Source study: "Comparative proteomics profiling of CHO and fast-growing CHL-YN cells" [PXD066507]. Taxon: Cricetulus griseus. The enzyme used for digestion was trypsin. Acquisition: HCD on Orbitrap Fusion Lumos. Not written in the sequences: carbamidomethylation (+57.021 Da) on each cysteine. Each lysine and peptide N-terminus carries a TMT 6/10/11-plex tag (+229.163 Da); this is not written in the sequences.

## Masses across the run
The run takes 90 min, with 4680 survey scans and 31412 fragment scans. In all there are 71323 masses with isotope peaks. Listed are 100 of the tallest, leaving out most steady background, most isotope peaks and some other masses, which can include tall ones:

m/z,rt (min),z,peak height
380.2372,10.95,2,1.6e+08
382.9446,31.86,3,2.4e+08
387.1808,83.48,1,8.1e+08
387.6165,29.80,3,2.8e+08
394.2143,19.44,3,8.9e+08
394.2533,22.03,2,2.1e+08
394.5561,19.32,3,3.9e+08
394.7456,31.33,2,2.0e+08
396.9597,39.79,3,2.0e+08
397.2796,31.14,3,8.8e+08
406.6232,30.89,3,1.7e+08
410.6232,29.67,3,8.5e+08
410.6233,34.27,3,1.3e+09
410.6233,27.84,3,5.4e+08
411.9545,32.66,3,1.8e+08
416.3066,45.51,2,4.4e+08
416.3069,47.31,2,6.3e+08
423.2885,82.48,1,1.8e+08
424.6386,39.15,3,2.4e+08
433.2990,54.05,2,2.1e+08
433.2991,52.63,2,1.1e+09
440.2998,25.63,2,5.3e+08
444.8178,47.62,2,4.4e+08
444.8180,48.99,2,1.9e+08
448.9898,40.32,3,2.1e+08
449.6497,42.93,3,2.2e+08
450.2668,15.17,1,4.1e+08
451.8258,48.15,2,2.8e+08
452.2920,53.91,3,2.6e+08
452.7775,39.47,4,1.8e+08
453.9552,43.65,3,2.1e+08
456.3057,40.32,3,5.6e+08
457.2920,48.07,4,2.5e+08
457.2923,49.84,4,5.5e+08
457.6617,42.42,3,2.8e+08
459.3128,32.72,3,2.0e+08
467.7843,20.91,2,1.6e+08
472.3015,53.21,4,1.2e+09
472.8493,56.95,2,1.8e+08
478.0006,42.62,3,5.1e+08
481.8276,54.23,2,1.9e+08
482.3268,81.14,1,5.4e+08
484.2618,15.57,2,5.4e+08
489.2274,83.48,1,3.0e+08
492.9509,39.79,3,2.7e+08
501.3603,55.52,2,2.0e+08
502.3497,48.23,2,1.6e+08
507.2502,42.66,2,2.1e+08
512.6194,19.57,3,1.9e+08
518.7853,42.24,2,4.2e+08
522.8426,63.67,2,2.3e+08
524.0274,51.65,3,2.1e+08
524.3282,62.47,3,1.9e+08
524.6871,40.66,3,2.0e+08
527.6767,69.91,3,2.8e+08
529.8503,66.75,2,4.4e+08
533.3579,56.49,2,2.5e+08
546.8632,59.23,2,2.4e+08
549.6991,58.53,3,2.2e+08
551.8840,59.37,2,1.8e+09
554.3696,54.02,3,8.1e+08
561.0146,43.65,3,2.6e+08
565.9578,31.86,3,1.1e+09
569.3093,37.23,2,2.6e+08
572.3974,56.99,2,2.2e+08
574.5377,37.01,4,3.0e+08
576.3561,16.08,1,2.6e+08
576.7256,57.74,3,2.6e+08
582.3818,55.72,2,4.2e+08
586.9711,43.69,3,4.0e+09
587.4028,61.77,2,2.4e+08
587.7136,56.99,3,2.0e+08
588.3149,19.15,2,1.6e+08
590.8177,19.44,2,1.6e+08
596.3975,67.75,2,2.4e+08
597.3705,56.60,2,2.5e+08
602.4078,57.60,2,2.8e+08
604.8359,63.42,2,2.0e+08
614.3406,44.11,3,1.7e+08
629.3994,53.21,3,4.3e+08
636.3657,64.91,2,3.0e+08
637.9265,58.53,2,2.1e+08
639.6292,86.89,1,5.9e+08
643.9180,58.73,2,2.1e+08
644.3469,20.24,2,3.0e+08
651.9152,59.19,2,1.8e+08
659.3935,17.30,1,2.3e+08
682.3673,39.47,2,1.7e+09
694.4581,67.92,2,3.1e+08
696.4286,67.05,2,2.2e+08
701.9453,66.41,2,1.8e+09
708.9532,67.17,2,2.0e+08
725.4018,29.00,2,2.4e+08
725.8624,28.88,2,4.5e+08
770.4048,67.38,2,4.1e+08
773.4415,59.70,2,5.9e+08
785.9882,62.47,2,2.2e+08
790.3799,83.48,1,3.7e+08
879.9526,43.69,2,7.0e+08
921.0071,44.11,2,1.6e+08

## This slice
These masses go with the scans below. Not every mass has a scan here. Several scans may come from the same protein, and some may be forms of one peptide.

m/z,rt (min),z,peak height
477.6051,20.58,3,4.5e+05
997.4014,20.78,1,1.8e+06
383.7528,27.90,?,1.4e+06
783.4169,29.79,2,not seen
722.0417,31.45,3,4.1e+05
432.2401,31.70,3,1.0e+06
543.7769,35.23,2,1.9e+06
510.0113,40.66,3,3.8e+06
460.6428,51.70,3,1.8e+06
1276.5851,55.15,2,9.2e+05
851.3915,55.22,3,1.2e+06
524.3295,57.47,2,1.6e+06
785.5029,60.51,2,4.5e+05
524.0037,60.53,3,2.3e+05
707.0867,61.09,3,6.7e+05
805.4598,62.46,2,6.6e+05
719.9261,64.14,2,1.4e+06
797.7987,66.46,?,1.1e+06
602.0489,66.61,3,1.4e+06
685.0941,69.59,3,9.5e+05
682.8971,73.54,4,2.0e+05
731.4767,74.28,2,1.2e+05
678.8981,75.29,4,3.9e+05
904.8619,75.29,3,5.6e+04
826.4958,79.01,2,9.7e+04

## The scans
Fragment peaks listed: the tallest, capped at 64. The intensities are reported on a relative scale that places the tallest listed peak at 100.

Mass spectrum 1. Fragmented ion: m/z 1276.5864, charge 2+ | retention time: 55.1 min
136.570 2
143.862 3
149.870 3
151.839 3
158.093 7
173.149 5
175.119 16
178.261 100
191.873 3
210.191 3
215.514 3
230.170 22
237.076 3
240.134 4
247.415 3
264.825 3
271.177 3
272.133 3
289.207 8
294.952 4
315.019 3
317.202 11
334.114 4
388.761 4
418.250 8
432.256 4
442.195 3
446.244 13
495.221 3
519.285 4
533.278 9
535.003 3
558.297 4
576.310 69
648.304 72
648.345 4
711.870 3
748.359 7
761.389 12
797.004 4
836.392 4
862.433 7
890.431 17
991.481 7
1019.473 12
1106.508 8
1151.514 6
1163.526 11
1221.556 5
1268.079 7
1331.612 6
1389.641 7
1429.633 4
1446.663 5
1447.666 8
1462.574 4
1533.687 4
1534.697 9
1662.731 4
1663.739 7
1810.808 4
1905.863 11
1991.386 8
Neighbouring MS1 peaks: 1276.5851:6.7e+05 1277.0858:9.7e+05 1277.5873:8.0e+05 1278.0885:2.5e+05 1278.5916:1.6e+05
Match: SESDLEESGPAAEWSGDGSGSLR (high)
Source protein: Kinesin light chain (Klc2, G3I2F0)
Interpreted peaks:
mz,ion
175.119,y1
432.256,y4
519.285,y5
576.310,y6
748.359,y8
1221.556,y12
1389.641,y14
1446.663,y15
1533.687,y16
1662.731,y17
317.202,b1
446.244,b2
533.278,b3
648.304,b4
761.389,b5
890.431,b6
1019.473,b7
1106.508,b8
1163.526,b9
1331.612,b11
158.093,y1-NH3
271.177,y2-NH3
558.297,y6-H2O
1429.633,y15-NH3
289.207,a1
418.250,a2
862.433,a6
991.481,a7
1268.079,precursor-NH3^2
240.134,int. PAA
230.170,whole tag
1447.666,y15 M+1
1663.739,y17 M+1

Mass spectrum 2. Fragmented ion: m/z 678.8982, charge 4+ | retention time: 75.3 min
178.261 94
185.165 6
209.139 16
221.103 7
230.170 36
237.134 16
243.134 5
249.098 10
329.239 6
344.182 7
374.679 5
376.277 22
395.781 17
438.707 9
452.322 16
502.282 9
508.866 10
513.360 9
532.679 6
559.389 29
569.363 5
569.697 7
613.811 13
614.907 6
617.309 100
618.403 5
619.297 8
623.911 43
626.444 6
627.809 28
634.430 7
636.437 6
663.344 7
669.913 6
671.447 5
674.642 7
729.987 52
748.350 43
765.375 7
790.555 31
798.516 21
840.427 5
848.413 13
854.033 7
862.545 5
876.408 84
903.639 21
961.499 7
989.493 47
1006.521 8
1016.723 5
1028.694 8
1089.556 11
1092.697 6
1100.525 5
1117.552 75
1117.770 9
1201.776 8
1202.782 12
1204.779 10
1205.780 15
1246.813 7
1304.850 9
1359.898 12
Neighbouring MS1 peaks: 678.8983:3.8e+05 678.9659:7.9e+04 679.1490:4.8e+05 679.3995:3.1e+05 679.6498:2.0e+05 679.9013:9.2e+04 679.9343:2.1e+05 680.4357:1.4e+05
Match: GTNDMQLQHVIETLIGKK (high)
Source protein: T-complex protein 1 subunit epsilon (Cct5, G3H7K5)
Interpreted peaks:
mz,ion
376.277,y1
790.555,y3
395.781,y3^2
903.639,y4
452.322,y4^2
1016.723,y5
508.866,y5^2
1117.770,y6
559.389,y6^2
1246.813,y7
623.911,y7^2
1359.898,y8
729.987,y9^2
798.516,y10^2
532.679,y10^3
862.545,y11^2
502.282,b3
617.309,b4
748.350,b5
876.408,b6
989.493,b7
1117.552,b8
627.809,b9^2
614.907,y7-H2O^2
671.447,y8-H2O^2
854.033,y11-NH3^2
1100.525,b8-NH3
619.297,b9-NH3^2
848.413,a6
961.499,a7
1089.556,a8
674.642,precursor-NH3^4
209.139,int. HV-CO
237.134,int. HV
243.134,int. IE
344.182,int. IET
230.170,whole tag

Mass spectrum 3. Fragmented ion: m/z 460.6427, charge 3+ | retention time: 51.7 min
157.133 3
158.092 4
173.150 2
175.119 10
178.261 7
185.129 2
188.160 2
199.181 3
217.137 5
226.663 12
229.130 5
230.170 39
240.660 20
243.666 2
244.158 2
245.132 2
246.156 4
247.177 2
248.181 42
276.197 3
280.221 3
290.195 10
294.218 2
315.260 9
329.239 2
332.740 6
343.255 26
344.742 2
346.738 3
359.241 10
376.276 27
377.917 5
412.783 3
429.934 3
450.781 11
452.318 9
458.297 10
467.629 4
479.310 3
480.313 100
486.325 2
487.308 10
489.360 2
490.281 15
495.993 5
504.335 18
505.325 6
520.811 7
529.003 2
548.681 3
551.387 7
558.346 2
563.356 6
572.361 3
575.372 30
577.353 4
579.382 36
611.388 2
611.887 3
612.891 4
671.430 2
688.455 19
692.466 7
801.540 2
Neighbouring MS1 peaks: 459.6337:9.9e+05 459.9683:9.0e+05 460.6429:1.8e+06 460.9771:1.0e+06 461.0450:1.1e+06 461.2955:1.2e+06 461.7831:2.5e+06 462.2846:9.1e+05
Match: IHVILAQK (high)
Source protein: Mini-chromosome maintenance complex-binding protein (Mcmbp, A0A8C2QEH9)
Interpreted peaks:
mz,ion
376.276,y1
504.335,y2
575.372,y3
688.455,y4
801.540,y5
343.255,b1
480.313,b2
240.660,b2^2
579.382,b3
290.195,b3^2
692.466,b4
346.738,b4^2
486.325,y2-H2O
487.308,y2-NH3
244.158,y2-NH3^2
558.346,y3-NH3
671.430,y4-NH3
315.260,a1
452.318,a2
551.387,a3
157.133,int. LA-CO
185.129,int. LA
230.170,whole tag

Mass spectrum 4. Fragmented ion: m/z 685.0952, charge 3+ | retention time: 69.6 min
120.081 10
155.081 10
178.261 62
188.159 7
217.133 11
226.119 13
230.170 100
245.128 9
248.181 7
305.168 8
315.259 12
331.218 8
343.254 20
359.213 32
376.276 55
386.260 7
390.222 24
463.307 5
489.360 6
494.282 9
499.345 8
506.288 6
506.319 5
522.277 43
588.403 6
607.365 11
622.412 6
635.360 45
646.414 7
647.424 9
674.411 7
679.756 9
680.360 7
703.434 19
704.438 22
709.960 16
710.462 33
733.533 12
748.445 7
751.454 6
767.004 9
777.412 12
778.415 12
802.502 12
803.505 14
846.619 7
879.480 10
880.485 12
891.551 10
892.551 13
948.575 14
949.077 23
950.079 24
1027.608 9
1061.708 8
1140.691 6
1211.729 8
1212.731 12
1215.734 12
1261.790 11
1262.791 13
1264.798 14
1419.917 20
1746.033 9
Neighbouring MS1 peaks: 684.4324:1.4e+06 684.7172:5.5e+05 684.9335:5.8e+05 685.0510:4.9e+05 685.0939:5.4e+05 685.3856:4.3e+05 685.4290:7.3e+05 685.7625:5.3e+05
Match: EYLPFLNTLKK (high)
Source protein: Elongator complex protein 1 (Elp1, G3H9F5)
Interpreted peaks:
mz,ion
376.276,y1
733.533,y2
846.619,y3
1061.708,y5
709.960,y8^2
359.213,b1
522.277,b2
635.360,b3
879.480,b5
331.218,a1
494.282,a2
607.365,a3
120.081,F immonium
230.170,whole tag
Probable second peptide in the scan: GVLFGVPGAFTPGCSK/3 at m/z 684.72, with b2 386.260, y2 463.307, b3 499.345, b4 646.414, y4 680.360, b5 703.434, y5 777.412, b6 802.502, b9 1027.608

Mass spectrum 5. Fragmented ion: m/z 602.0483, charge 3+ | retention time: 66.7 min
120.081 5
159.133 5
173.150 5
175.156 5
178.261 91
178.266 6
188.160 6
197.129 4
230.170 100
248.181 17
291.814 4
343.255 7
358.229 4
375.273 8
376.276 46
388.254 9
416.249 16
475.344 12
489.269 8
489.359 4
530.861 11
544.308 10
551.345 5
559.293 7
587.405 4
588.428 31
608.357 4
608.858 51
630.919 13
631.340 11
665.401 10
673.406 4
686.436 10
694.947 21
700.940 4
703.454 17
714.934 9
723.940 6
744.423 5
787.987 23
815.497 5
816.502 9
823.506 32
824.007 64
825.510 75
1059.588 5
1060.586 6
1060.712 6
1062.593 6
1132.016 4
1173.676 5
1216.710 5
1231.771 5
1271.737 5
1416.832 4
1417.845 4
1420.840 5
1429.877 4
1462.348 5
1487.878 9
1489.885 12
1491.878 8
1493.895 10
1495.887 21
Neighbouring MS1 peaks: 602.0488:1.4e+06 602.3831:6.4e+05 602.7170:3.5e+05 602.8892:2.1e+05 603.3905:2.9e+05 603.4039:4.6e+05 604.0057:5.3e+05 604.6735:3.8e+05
Match: WQSLKDLVK (high)
Source protein: Heterogeneous nuclear ribonucleoprotein M (Hnrnpm, A0A9J7JJE4)
Interpreted peaks:
mz,ion
376.276,y1
475.344,y2
588.428,y3
703.454,y4
1060.712,y5
530.861,y5^2
587.405,y6^2
630.919,y7^2
694.947,y8^2
416.249,b1
544.308,b2
631.340,b3
744.423,b4
551.345,b5^2
1216.710,b6
608.858,b6^2
665.401,b7^2
714.934,b8^2
388.254,a1
673.406,int. SLKD
686.436,int. QSLK
230.170,whole tag

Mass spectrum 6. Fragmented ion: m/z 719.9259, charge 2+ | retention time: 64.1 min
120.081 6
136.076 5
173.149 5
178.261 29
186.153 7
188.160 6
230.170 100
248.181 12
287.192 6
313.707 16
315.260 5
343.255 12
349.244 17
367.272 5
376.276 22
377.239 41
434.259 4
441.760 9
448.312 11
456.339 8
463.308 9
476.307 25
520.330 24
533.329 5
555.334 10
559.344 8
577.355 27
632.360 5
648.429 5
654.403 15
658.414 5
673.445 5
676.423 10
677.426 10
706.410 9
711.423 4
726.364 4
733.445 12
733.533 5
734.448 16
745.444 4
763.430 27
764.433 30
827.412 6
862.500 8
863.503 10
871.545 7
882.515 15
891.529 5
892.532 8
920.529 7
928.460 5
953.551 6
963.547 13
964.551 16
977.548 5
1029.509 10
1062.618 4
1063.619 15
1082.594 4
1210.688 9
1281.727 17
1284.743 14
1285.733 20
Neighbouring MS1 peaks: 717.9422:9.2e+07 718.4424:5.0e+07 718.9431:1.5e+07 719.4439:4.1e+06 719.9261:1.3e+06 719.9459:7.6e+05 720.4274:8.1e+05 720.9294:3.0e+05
Match: FVTVGWGSK (high)
Source protein: Elongator complex protein 1 (Elp1, G3H9F5)
Interpreted peaks:
mz,ion
376.276,y1
463.308,y2
520.330,y3
706.410,y4
763.430,y5
862.500,y6
963.547,y7
1062.618,y8
377.239,b1
476.307,b2
577.355,b3
676.423,b4
733.445,b5
559.344,b3-H2O
658.414,b4-H2O
349.244,a1
448.312,a2
648.429,a4
120.081,F immonium
230.170,whole tag

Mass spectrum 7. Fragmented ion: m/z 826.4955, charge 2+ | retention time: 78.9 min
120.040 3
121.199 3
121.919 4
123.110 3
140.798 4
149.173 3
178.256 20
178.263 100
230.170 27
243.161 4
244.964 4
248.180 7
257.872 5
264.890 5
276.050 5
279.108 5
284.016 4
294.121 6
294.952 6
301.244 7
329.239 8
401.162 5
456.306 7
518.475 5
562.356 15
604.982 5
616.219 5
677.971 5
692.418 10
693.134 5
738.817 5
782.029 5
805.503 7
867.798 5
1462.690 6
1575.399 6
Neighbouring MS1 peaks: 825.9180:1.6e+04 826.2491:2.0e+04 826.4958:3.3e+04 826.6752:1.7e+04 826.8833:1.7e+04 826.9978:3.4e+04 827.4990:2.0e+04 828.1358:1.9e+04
Match: VYSLLLGDWK (fairly high)
Source protein: Constitutive coactivator of peroxisome proliferator-activated receptor gamma (I79_012432, G3HNT8)
Interpreted peaks:
mz,ion
562.356,y2
329.239,b1
692.418,b4
805.503,b5
301.244,a1
230.170,whole tag

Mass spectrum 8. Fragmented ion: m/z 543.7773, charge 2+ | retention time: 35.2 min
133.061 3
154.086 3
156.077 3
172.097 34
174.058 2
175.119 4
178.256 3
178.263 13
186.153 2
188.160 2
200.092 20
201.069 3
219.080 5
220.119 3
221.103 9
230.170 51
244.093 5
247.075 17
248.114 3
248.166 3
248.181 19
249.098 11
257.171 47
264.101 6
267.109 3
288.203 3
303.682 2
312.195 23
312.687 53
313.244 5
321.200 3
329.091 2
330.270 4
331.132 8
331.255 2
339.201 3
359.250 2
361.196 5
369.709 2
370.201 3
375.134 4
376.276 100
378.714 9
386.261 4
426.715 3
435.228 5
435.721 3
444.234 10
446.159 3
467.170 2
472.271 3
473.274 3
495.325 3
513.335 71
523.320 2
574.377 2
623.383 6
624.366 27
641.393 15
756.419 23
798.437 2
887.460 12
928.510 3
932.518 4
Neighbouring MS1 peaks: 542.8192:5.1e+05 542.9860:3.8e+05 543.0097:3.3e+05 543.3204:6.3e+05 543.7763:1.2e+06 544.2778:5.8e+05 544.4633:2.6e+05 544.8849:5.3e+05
Match: no reliable match

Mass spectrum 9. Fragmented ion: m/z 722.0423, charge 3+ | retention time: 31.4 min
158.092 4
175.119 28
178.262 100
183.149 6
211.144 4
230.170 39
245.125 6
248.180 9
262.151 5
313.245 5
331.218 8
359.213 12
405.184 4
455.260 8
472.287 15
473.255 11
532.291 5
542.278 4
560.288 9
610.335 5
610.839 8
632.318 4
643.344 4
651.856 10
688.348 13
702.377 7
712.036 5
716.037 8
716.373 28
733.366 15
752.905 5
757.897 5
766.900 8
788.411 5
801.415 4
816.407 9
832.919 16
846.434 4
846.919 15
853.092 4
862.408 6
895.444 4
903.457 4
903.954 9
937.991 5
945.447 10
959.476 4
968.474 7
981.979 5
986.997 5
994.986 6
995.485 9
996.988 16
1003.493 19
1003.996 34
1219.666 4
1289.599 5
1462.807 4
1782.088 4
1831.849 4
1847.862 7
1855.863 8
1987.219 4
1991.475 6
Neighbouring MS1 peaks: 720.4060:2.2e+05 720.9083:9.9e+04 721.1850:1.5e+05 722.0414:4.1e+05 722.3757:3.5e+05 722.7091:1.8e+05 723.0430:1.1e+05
Match: ENSQQEKETCPLSR (high)
Source protein: WD repeat and coiled-coil-containing protein (Wdcp, G3GZP3)
Interpreted peaks:
mz,ion
175.119,y1
262.151,y2
472.287,y4
632.318,y5
733.366,y6
862.408,y7
1219.666,y8
610.335,y8^2
846.434,y12^2
903.457,y13^2
359.213,b1
473.255,b2
560.288,b3
688.348,b4
816.407,b5
945.447,b6
651.856,b7^2
716.373,b8^2
766.900,b9^2
846.919,b10^2
895.444,b11^2
158.092,y1-NH3
245.125,y2-NH3
455.260,y4-NH3
542.278,b3-H2O
643.344,b7-NH3^2
757.897,b9-H2O^2
986.997,b13-NH3^2
331.218,a1
532.291,a3
788.411,a5
716.037,precursor-H2O^3
183.149,int. PL-CO
211.144,int. PL
230.170,whole tag

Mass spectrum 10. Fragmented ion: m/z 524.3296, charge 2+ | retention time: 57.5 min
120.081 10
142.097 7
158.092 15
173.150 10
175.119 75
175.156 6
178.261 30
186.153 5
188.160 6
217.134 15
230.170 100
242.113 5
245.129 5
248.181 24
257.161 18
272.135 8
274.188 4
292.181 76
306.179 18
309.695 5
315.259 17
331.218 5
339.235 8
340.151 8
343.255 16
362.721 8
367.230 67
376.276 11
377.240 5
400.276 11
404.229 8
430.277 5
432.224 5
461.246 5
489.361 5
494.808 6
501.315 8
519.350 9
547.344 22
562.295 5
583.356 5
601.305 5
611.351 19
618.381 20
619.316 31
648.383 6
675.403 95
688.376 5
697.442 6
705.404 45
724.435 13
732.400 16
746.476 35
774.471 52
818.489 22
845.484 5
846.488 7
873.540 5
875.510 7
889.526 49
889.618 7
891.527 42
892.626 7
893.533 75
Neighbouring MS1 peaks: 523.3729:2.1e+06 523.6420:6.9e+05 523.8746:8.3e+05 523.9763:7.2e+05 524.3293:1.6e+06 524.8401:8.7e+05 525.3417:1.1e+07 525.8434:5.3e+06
Match: LGFAGVVR (high)
Source protein: T-complex protein 1 subunit epsilon (Cct5, G3H7K5)
Interpreted peaks:
mz,ion
175.119,y1
274.188,y2
430.277,y4
501.315,y5
648.383,y6
705.404,y7
343.255,b1
400.276,b2
547.344,b3
618.381,b4
675.403,b5
774.471,b6
873.540,b7
158.092,y1-NH3
257.161,y2-NH3
688.376,y7-NH3
315.259,a1
519.350,a3
746.476,a6
120.081,F immonium
230.170,whole tag

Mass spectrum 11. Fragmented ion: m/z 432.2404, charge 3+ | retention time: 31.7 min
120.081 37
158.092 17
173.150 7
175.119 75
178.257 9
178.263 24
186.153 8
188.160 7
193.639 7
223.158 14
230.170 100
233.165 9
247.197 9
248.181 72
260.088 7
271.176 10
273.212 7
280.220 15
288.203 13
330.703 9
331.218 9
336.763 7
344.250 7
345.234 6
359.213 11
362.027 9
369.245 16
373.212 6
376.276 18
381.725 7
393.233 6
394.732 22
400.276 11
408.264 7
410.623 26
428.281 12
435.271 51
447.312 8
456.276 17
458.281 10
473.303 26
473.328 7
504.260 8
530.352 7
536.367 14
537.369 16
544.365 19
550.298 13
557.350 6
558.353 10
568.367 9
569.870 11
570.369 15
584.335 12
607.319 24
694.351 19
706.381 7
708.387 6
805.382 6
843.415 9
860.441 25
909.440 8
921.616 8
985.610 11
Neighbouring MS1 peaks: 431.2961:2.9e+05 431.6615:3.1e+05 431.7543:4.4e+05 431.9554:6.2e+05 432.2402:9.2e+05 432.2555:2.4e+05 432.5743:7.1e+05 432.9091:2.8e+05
Match: RSQSGDFLR (high)
Source protein: peptidylprolyl isomerase (Fkbp9, G3HMQ0)
Interpreted peaks:
mz,ion
175.119,y1
288.203,y2
435.271,y3
550.298,y4
607.319,y5
694.351,y6
909.440,y8
193.639,b1^2
473.303,b2
373.212,b5^2
860.441,b6
504.260,b7^2
158.092,y1-NH3
271.176,y2-NH3
805.382,y7-NH3
456.276,b2-NH3
584.335,b3-NH3
843.415,b6-NH3
260.088,int. SGD
120.081,F immonium
230.170,whole tag

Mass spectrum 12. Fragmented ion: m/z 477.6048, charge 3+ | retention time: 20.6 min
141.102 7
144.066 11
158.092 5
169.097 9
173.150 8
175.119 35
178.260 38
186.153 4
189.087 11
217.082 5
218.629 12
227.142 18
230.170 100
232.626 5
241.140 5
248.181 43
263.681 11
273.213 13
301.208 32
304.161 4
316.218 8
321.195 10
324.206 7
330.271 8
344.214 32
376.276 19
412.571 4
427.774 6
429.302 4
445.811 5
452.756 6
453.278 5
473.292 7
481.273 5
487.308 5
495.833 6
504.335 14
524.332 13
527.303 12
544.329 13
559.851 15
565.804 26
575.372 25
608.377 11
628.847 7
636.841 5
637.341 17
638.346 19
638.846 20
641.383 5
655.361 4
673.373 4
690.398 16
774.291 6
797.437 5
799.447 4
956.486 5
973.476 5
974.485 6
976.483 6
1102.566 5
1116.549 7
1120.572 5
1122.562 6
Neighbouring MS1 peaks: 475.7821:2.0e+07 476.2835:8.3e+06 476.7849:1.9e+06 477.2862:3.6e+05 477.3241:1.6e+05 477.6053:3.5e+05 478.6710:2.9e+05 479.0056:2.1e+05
Match: APEQEKDR (fairly high)
Source protein: Tetratricopeptide repeat protein 7A (Ttc7a, A0A9J7JSV4)
Interpreted peaks:
mz,ion
175.119,y1
324.206,y3^2
452.756,y5^2
565.804,y7^2
301.208,b1
527.303,b3
655.361,b4
628.847,b7^2
158.092,y1-NH3
273.213,a1
956.486,int. PEQEKD
230.170,whole tag

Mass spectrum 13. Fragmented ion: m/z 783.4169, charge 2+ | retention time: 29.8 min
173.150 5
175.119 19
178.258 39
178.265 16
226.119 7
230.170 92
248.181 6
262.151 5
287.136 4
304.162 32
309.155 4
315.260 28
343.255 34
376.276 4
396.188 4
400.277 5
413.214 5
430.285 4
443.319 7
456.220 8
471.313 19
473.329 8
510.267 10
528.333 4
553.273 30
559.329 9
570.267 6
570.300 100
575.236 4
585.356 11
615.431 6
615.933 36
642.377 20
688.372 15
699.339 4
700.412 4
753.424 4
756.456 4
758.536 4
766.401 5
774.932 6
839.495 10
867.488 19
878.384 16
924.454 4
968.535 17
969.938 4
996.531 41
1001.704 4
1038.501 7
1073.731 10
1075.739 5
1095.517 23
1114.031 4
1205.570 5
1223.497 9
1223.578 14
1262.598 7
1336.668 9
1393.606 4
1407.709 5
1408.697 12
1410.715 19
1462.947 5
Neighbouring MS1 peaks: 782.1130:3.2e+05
Match: LQGGGPQEPPNSR (high)
Source protein: Kinesin light chain (Klc2, G3I2F0)
Interpreted peaks:
mz,ion
175.119,y1
262.151,y2
570.300,y5
699.339,y6
924.454,y8
1038.501,y10
1095.517,y11
1223.578,y12
343.255,b1
471.313,b2
528.333,b3
585.356,b4
642.377,b5
867.488,b7
996.531,b8
456.220,y4-NH3
553.273,y5-NH3
1205.570,y12-H2O
315.260,a1
443.319,a2
839.495,a7
968.535,a8
226.119,int. PQ
309.155,int. PPN
396.188,int. PPNS
230.170,whole tag

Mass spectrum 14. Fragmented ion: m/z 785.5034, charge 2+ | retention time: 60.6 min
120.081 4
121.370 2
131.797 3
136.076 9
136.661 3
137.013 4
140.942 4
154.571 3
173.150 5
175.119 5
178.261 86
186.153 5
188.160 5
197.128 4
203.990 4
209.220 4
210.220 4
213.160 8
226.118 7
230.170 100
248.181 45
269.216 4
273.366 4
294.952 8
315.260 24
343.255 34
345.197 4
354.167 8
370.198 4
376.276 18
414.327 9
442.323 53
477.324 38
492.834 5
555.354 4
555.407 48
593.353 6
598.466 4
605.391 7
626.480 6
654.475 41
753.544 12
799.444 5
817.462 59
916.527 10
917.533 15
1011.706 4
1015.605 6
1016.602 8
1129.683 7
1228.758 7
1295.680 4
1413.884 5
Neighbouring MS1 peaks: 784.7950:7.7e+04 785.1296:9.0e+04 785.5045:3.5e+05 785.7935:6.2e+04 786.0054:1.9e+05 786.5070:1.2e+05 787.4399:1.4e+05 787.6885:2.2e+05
Match: IVIVVPQDTK (high)
Source protein: Elongator complex protein 1 (Elp1, G3H9F5)
Interpreted peaks:
mz,ion
376.276,y1
477.324,y2
817.462,y5
916.527,y6
1015.605,y7
343.255,b1
442.323,b2
555.407,b3
654.475,b4
753.544,b5
799.444,y5-H2O
315.260,a1
414.327,a2
626.480,a4
197.128,int. VP
213.160,int. VI
226.118,int. PQ
230.170,whole tag

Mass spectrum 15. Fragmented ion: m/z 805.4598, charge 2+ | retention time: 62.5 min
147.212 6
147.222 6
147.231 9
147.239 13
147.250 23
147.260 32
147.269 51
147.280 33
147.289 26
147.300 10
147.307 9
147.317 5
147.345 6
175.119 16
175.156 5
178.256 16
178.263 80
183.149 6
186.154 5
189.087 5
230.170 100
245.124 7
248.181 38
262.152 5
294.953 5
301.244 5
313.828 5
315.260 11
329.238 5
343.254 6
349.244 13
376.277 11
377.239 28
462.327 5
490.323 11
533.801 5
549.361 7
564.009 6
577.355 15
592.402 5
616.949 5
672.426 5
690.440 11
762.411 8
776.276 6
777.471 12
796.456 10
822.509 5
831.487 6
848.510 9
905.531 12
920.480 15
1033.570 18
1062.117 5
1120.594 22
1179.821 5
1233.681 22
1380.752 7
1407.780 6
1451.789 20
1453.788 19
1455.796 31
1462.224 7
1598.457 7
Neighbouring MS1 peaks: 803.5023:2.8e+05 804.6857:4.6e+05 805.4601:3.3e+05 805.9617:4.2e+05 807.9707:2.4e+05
Match: FLSLSAGQTTLSR (high)
Source protein: Mini-chromosome maintenance complex-binding protein (Mcmbp, A0A8C2QEH9)
Interpreted peaks:
mz,ion
175.119,y1
262.152,y2
762.411,y7
920.480,y9
1120.594,y11
1233.681,y12
377.239,b1
490.323,b2
577.355,b3
690.440,b4
777.471,b5
848.510,b6
905.531,b7
245.124,y2-NH3
672.426,b4-H2O
349.244,a1
462.327,a2
549.361,a3
796.456,precursor-H2O^2
230.170,whole tag

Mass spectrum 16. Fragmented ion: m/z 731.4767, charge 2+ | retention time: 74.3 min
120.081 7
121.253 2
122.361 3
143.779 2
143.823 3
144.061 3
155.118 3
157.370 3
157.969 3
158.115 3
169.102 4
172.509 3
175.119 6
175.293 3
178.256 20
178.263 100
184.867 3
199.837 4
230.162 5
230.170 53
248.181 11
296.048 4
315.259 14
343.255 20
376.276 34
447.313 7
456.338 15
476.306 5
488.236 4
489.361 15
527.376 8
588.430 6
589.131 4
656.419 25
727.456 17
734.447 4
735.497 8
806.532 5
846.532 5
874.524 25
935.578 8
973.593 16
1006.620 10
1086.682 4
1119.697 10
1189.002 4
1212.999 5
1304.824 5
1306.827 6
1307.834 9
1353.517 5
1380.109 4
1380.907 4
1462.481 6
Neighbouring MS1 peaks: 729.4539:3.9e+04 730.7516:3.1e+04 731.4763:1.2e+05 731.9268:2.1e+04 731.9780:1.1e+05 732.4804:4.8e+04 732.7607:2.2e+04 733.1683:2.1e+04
Match: LLAEAFVIK (high)
Source protein: Tetratricopeptide repeat protein 7A (Ttc7a, A0A9J7JSV4)
Interpreted peaks:
mz,ion
376.276,y1
489.361,y2
588.430,y3
735.497,y4
806.532,y5
935.578,y6
1006.620,y7
1119.697,y8
343.255,b1
456.338,b2
527.376,b3
656.419,b4
727.456,b5
874.524,b6
973.593,b7
1086.682,b8
315.259,a1
846.532,a6
120.081,F immonium
230.170,whole tag

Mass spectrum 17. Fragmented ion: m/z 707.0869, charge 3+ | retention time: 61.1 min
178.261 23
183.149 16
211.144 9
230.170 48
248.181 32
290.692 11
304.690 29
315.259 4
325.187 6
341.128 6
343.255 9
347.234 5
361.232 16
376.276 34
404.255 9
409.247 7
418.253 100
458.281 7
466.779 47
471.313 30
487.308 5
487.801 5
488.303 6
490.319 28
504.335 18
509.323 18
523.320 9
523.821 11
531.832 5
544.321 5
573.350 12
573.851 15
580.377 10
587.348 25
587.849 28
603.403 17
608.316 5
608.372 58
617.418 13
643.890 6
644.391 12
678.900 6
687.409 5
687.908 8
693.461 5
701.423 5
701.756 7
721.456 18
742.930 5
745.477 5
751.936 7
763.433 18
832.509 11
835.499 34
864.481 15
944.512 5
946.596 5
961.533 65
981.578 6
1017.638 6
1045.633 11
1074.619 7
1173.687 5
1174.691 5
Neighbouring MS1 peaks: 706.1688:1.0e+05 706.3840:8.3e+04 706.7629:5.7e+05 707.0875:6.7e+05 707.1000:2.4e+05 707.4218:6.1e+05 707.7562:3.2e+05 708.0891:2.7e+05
Match: LQHINPLLPTCLNK (high)
Source protein: Mini-chromosome maintenance complex-binding protein (Mcmbp, A0A8C2QEH9)
Interpreted peaks:
mz,ion
376.276,y1
490.319,y2
603.403,y3
763.433,y4
864.481,y5
961.533,y6
1074.619,y7
343.255,b1
471.313,b2
608.372,b3
304.690,b3^2
721.456,b4
361.232,b4^2
835.499,b5
418.253,b5^2
466.779,b6^2
1045.633,b7
523.320,b7^2
944.512,y6-NH3
409.247,b5-H2O^2
315.259,a1
580.377,a3
693.461,a4
1017.638,a7
183.149,int. PL-CO
211.144,int. PL
325.187,int. INP
230.170,whole tag
523.821,b7^2 M+1

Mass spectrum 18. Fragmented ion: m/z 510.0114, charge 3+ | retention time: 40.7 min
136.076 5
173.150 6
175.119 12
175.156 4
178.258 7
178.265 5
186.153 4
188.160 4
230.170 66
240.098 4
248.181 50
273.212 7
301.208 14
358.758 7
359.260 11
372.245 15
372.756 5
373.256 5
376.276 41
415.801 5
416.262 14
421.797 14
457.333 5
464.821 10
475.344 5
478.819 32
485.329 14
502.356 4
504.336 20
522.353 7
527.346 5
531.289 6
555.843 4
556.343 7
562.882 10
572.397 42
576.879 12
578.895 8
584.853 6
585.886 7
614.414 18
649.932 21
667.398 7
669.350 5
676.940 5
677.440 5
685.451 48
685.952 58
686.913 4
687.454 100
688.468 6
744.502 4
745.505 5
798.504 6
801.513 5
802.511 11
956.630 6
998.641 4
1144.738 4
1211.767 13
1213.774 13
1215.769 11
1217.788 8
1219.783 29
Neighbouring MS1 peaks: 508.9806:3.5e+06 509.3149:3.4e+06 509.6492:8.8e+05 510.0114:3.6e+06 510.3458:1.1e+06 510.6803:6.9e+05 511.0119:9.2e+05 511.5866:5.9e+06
Match: AALKNPVK (high)
Source protein: Probable ATP-dependent RNA helicase DDX47 (Ddx47, A0A8C2MCS3)
Interpreted peaks:
mz,ion
376.276,y1
475.344,y2
572.397,y3
522.353,y5^2
578.895,y6^2
614.414,y7^2
301.208,b1
372.245,b2
485.329,b3
421.797,b4^2
956.630,b5
478.819,b5^2
527.346,b6^2
576.879,b7^2
273.212,a1
457.333,a3
504.336,precursor-NH3^3
230.170,whole tag

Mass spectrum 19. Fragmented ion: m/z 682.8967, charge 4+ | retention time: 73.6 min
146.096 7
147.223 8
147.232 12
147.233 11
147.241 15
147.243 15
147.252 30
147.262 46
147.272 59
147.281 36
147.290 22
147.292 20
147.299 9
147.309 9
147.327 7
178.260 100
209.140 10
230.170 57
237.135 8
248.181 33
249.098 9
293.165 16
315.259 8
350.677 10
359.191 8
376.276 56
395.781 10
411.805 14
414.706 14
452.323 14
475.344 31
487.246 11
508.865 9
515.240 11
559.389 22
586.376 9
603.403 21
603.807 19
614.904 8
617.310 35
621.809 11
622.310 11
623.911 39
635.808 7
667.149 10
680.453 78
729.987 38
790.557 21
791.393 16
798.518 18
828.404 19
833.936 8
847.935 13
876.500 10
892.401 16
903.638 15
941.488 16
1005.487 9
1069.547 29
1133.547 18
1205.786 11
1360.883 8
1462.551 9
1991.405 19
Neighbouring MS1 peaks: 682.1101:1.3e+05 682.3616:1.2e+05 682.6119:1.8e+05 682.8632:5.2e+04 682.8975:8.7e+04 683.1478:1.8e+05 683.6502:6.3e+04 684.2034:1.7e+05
Relative to scan 2, the neutral mass is about 15.99 Da heavier. The peaks in common include scan 2's y3^2, y4, y4^2, y5^2, y6^2, y7^2, y9^2 and y10^2. Moved by the same mass, divided by the ion's charge: that scan's b6 to 892.401, b7 to 1005.487, b8 to 1133.547, b9^2 to 635.808.
Match: GTNDM[Oxidation]QLQHVIETLIGKK (high)
Source protein: T-complex protein 1 subunit epsilon (Cct5, G3H7K5)
Interpreted peaks:
mz,ion
376.276,y1
790.557,y3
395.781,y3^2
903.638,y4
452.323,y4^2
508.865,y5^2
559.389,y6^2
623.911,y7^2
680.453,y8^2
729.987,y9^2
798.518,y10^2
617.310,b4
892.401,b6
1005.487,b7
1133.547,b8
635.808,b9^2
614.904,y7-H2O^2
828.404,b6-CH4SO
941.488,b7-CH4SO
1069.547,b8-CH4SO
230.170,whole tag

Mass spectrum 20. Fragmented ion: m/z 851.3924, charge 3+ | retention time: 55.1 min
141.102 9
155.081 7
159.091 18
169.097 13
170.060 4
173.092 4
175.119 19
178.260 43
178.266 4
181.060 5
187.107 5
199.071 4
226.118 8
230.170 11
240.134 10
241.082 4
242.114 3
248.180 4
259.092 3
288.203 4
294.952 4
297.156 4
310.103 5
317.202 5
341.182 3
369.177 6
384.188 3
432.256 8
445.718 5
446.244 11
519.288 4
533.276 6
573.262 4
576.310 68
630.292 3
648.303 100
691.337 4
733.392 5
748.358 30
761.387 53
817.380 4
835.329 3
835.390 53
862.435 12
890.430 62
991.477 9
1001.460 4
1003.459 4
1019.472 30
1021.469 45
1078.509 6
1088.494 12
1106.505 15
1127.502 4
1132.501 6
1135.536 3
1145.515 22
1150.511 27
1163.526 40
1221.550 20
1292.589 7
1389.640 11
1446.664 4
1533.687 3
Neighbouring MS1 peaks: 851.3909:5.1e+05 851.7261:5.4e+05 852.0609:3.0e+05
Same neutral mass as scan 1, in a different charge state and at about the same time. Recurring here: scan 1's y4, y5, y6, y8, y12, y14, y15 and y16.
Match: SESDLEESGPAAEWSGDGSGSLR (high)
Source protein: Kinesin light chain (Klc2, G3I2F0)
Interpreted peaks:
mz,ion
175.119,y1
288.203,y2
432.256,y4
519.288,y5
576.310,y6
691.337,y7
748.358,y8
835.390,y9
1021.469,y10
1150.511,y11
1221.550,y12
1292.589,y13
1389.640,y14
1446.664,y15
1533.687,y16
317.202,b1
446.244,b2
533.276,b3
648.303,b4
761.387,b5
890.430,b6
1019.472,b7
1106.505,b8
1163.526,b9
817.380,y9-H2O
1003.459,y10-H2O
1132.501,y11-H2O
630.292,b4-H2O
1001.460,b7-H2O
1088.494,b8-H2O
1145.515,b9-H2O
733.392,a5
862.435,a6
991.477,a7
1078.509,a8
1135.536,a9
141.102,int. PA-CO
155.081,int. GP
169.097,int. PA
226.118,int. GPA
240.134,int. PAA
241.082,int. EE-H2O
242.114,int. SGP
259.092,int. EE
297.156,int. GPAA
369.177,int. PAAE
159.091,W immonium
230.170,whole tag

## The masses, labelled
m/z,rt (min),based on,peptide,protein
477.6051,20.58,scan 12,APEQEKDR,Ttc7a
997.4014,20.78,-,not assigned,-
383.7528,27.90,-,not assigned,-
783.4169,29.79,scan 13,LQGGGPQEPPNSR,Klc2
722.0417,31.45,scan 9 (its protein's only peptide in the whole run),ENSQQEKETCPLSR,Wdcp (rests on one peptide)
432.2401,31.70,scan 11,RSQSGDFLR,Fkbp9
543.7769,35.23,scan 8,not assigned,-
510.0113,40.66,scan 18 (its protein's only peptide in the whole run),AALKNPVK,Ddx47 (rests on one peptide)
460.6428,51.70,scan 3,IHVILAQK,Mcmbp
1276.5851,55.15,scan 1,SESDLEESGPAAEWSGDGSGSLR,Klc2
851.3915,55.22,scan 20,SESDLEESGPAAEWSGDGSGSLR,Klc2
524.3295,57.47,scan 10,LGFAGVVR,Cct5
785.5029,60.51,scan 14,IVIVVPQDTK,Elp1
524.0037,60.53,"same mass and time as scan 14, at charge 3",IVIVVPQDTK,Elp1
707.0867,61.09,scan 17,LQHINPLLPTCLNK,Mcmbp
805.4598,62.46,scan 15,FLSLSAGQTTLSR,Mcmbp
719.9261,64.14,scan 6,FVTVGWGSK,Elp1
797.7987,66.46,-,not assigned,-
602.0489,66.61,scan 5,WQSLKDLVK,Hnrnpm
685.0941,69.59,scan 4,EYLPFLNTLKK,Elp1
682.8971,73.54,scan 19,GTNDM[Oxidation]QLQHVIETLIGKK,Cct5
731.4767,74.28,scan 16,LLAEAFVIK,Ttc7a
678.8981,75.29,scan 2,GTNDMQLQHVIETLIGKK,Cct5
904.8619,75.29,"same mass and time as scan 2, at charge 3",GTNDMQLQHVIETLIGKK,Cct5
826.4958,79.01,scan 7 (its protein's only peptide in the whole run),VYSLLLGDWK,Constitutive coactivator of peroxisome proliferator-activated receptor gamma (G3HNT8) (rests on one peptide)

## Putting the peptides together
- Scans 1, 13 and 20: 2 peptides of Kinesin light chain (Klc2, G3I2F0). These scans cover residues 519-541 and 564-576 of its 622 residues.
- Scans 2, 10 and 19: 2 peptides of T-complex protein 1 subunit epsilon (Cct5, G3H7K5). These scans cover residues 353-360 and 497-514 of its 541 residues.
- Scans 3, 15 and 17: 3 peptides of Mini-chromosome maintenance complex-binding protein (Mcmbp, A0A8C2QEH9). These scans cover residues 307-328 and 602-614 of its 642 residues.
- Scans 4, 6 and 14: 3 peptides of Elongator complex protein 1 (Elp1, G3H9F5). These scans cover residues 158-166, 697-706 and 916-926 of its 1331 residues.
- Scans 12 and 16: 2 peptides of Tetratricopeptide repeat protein 7A (Ttc7a, A0A9J7JSV4). These scans cover residues 165-173 and 366-373 of its 859 residues.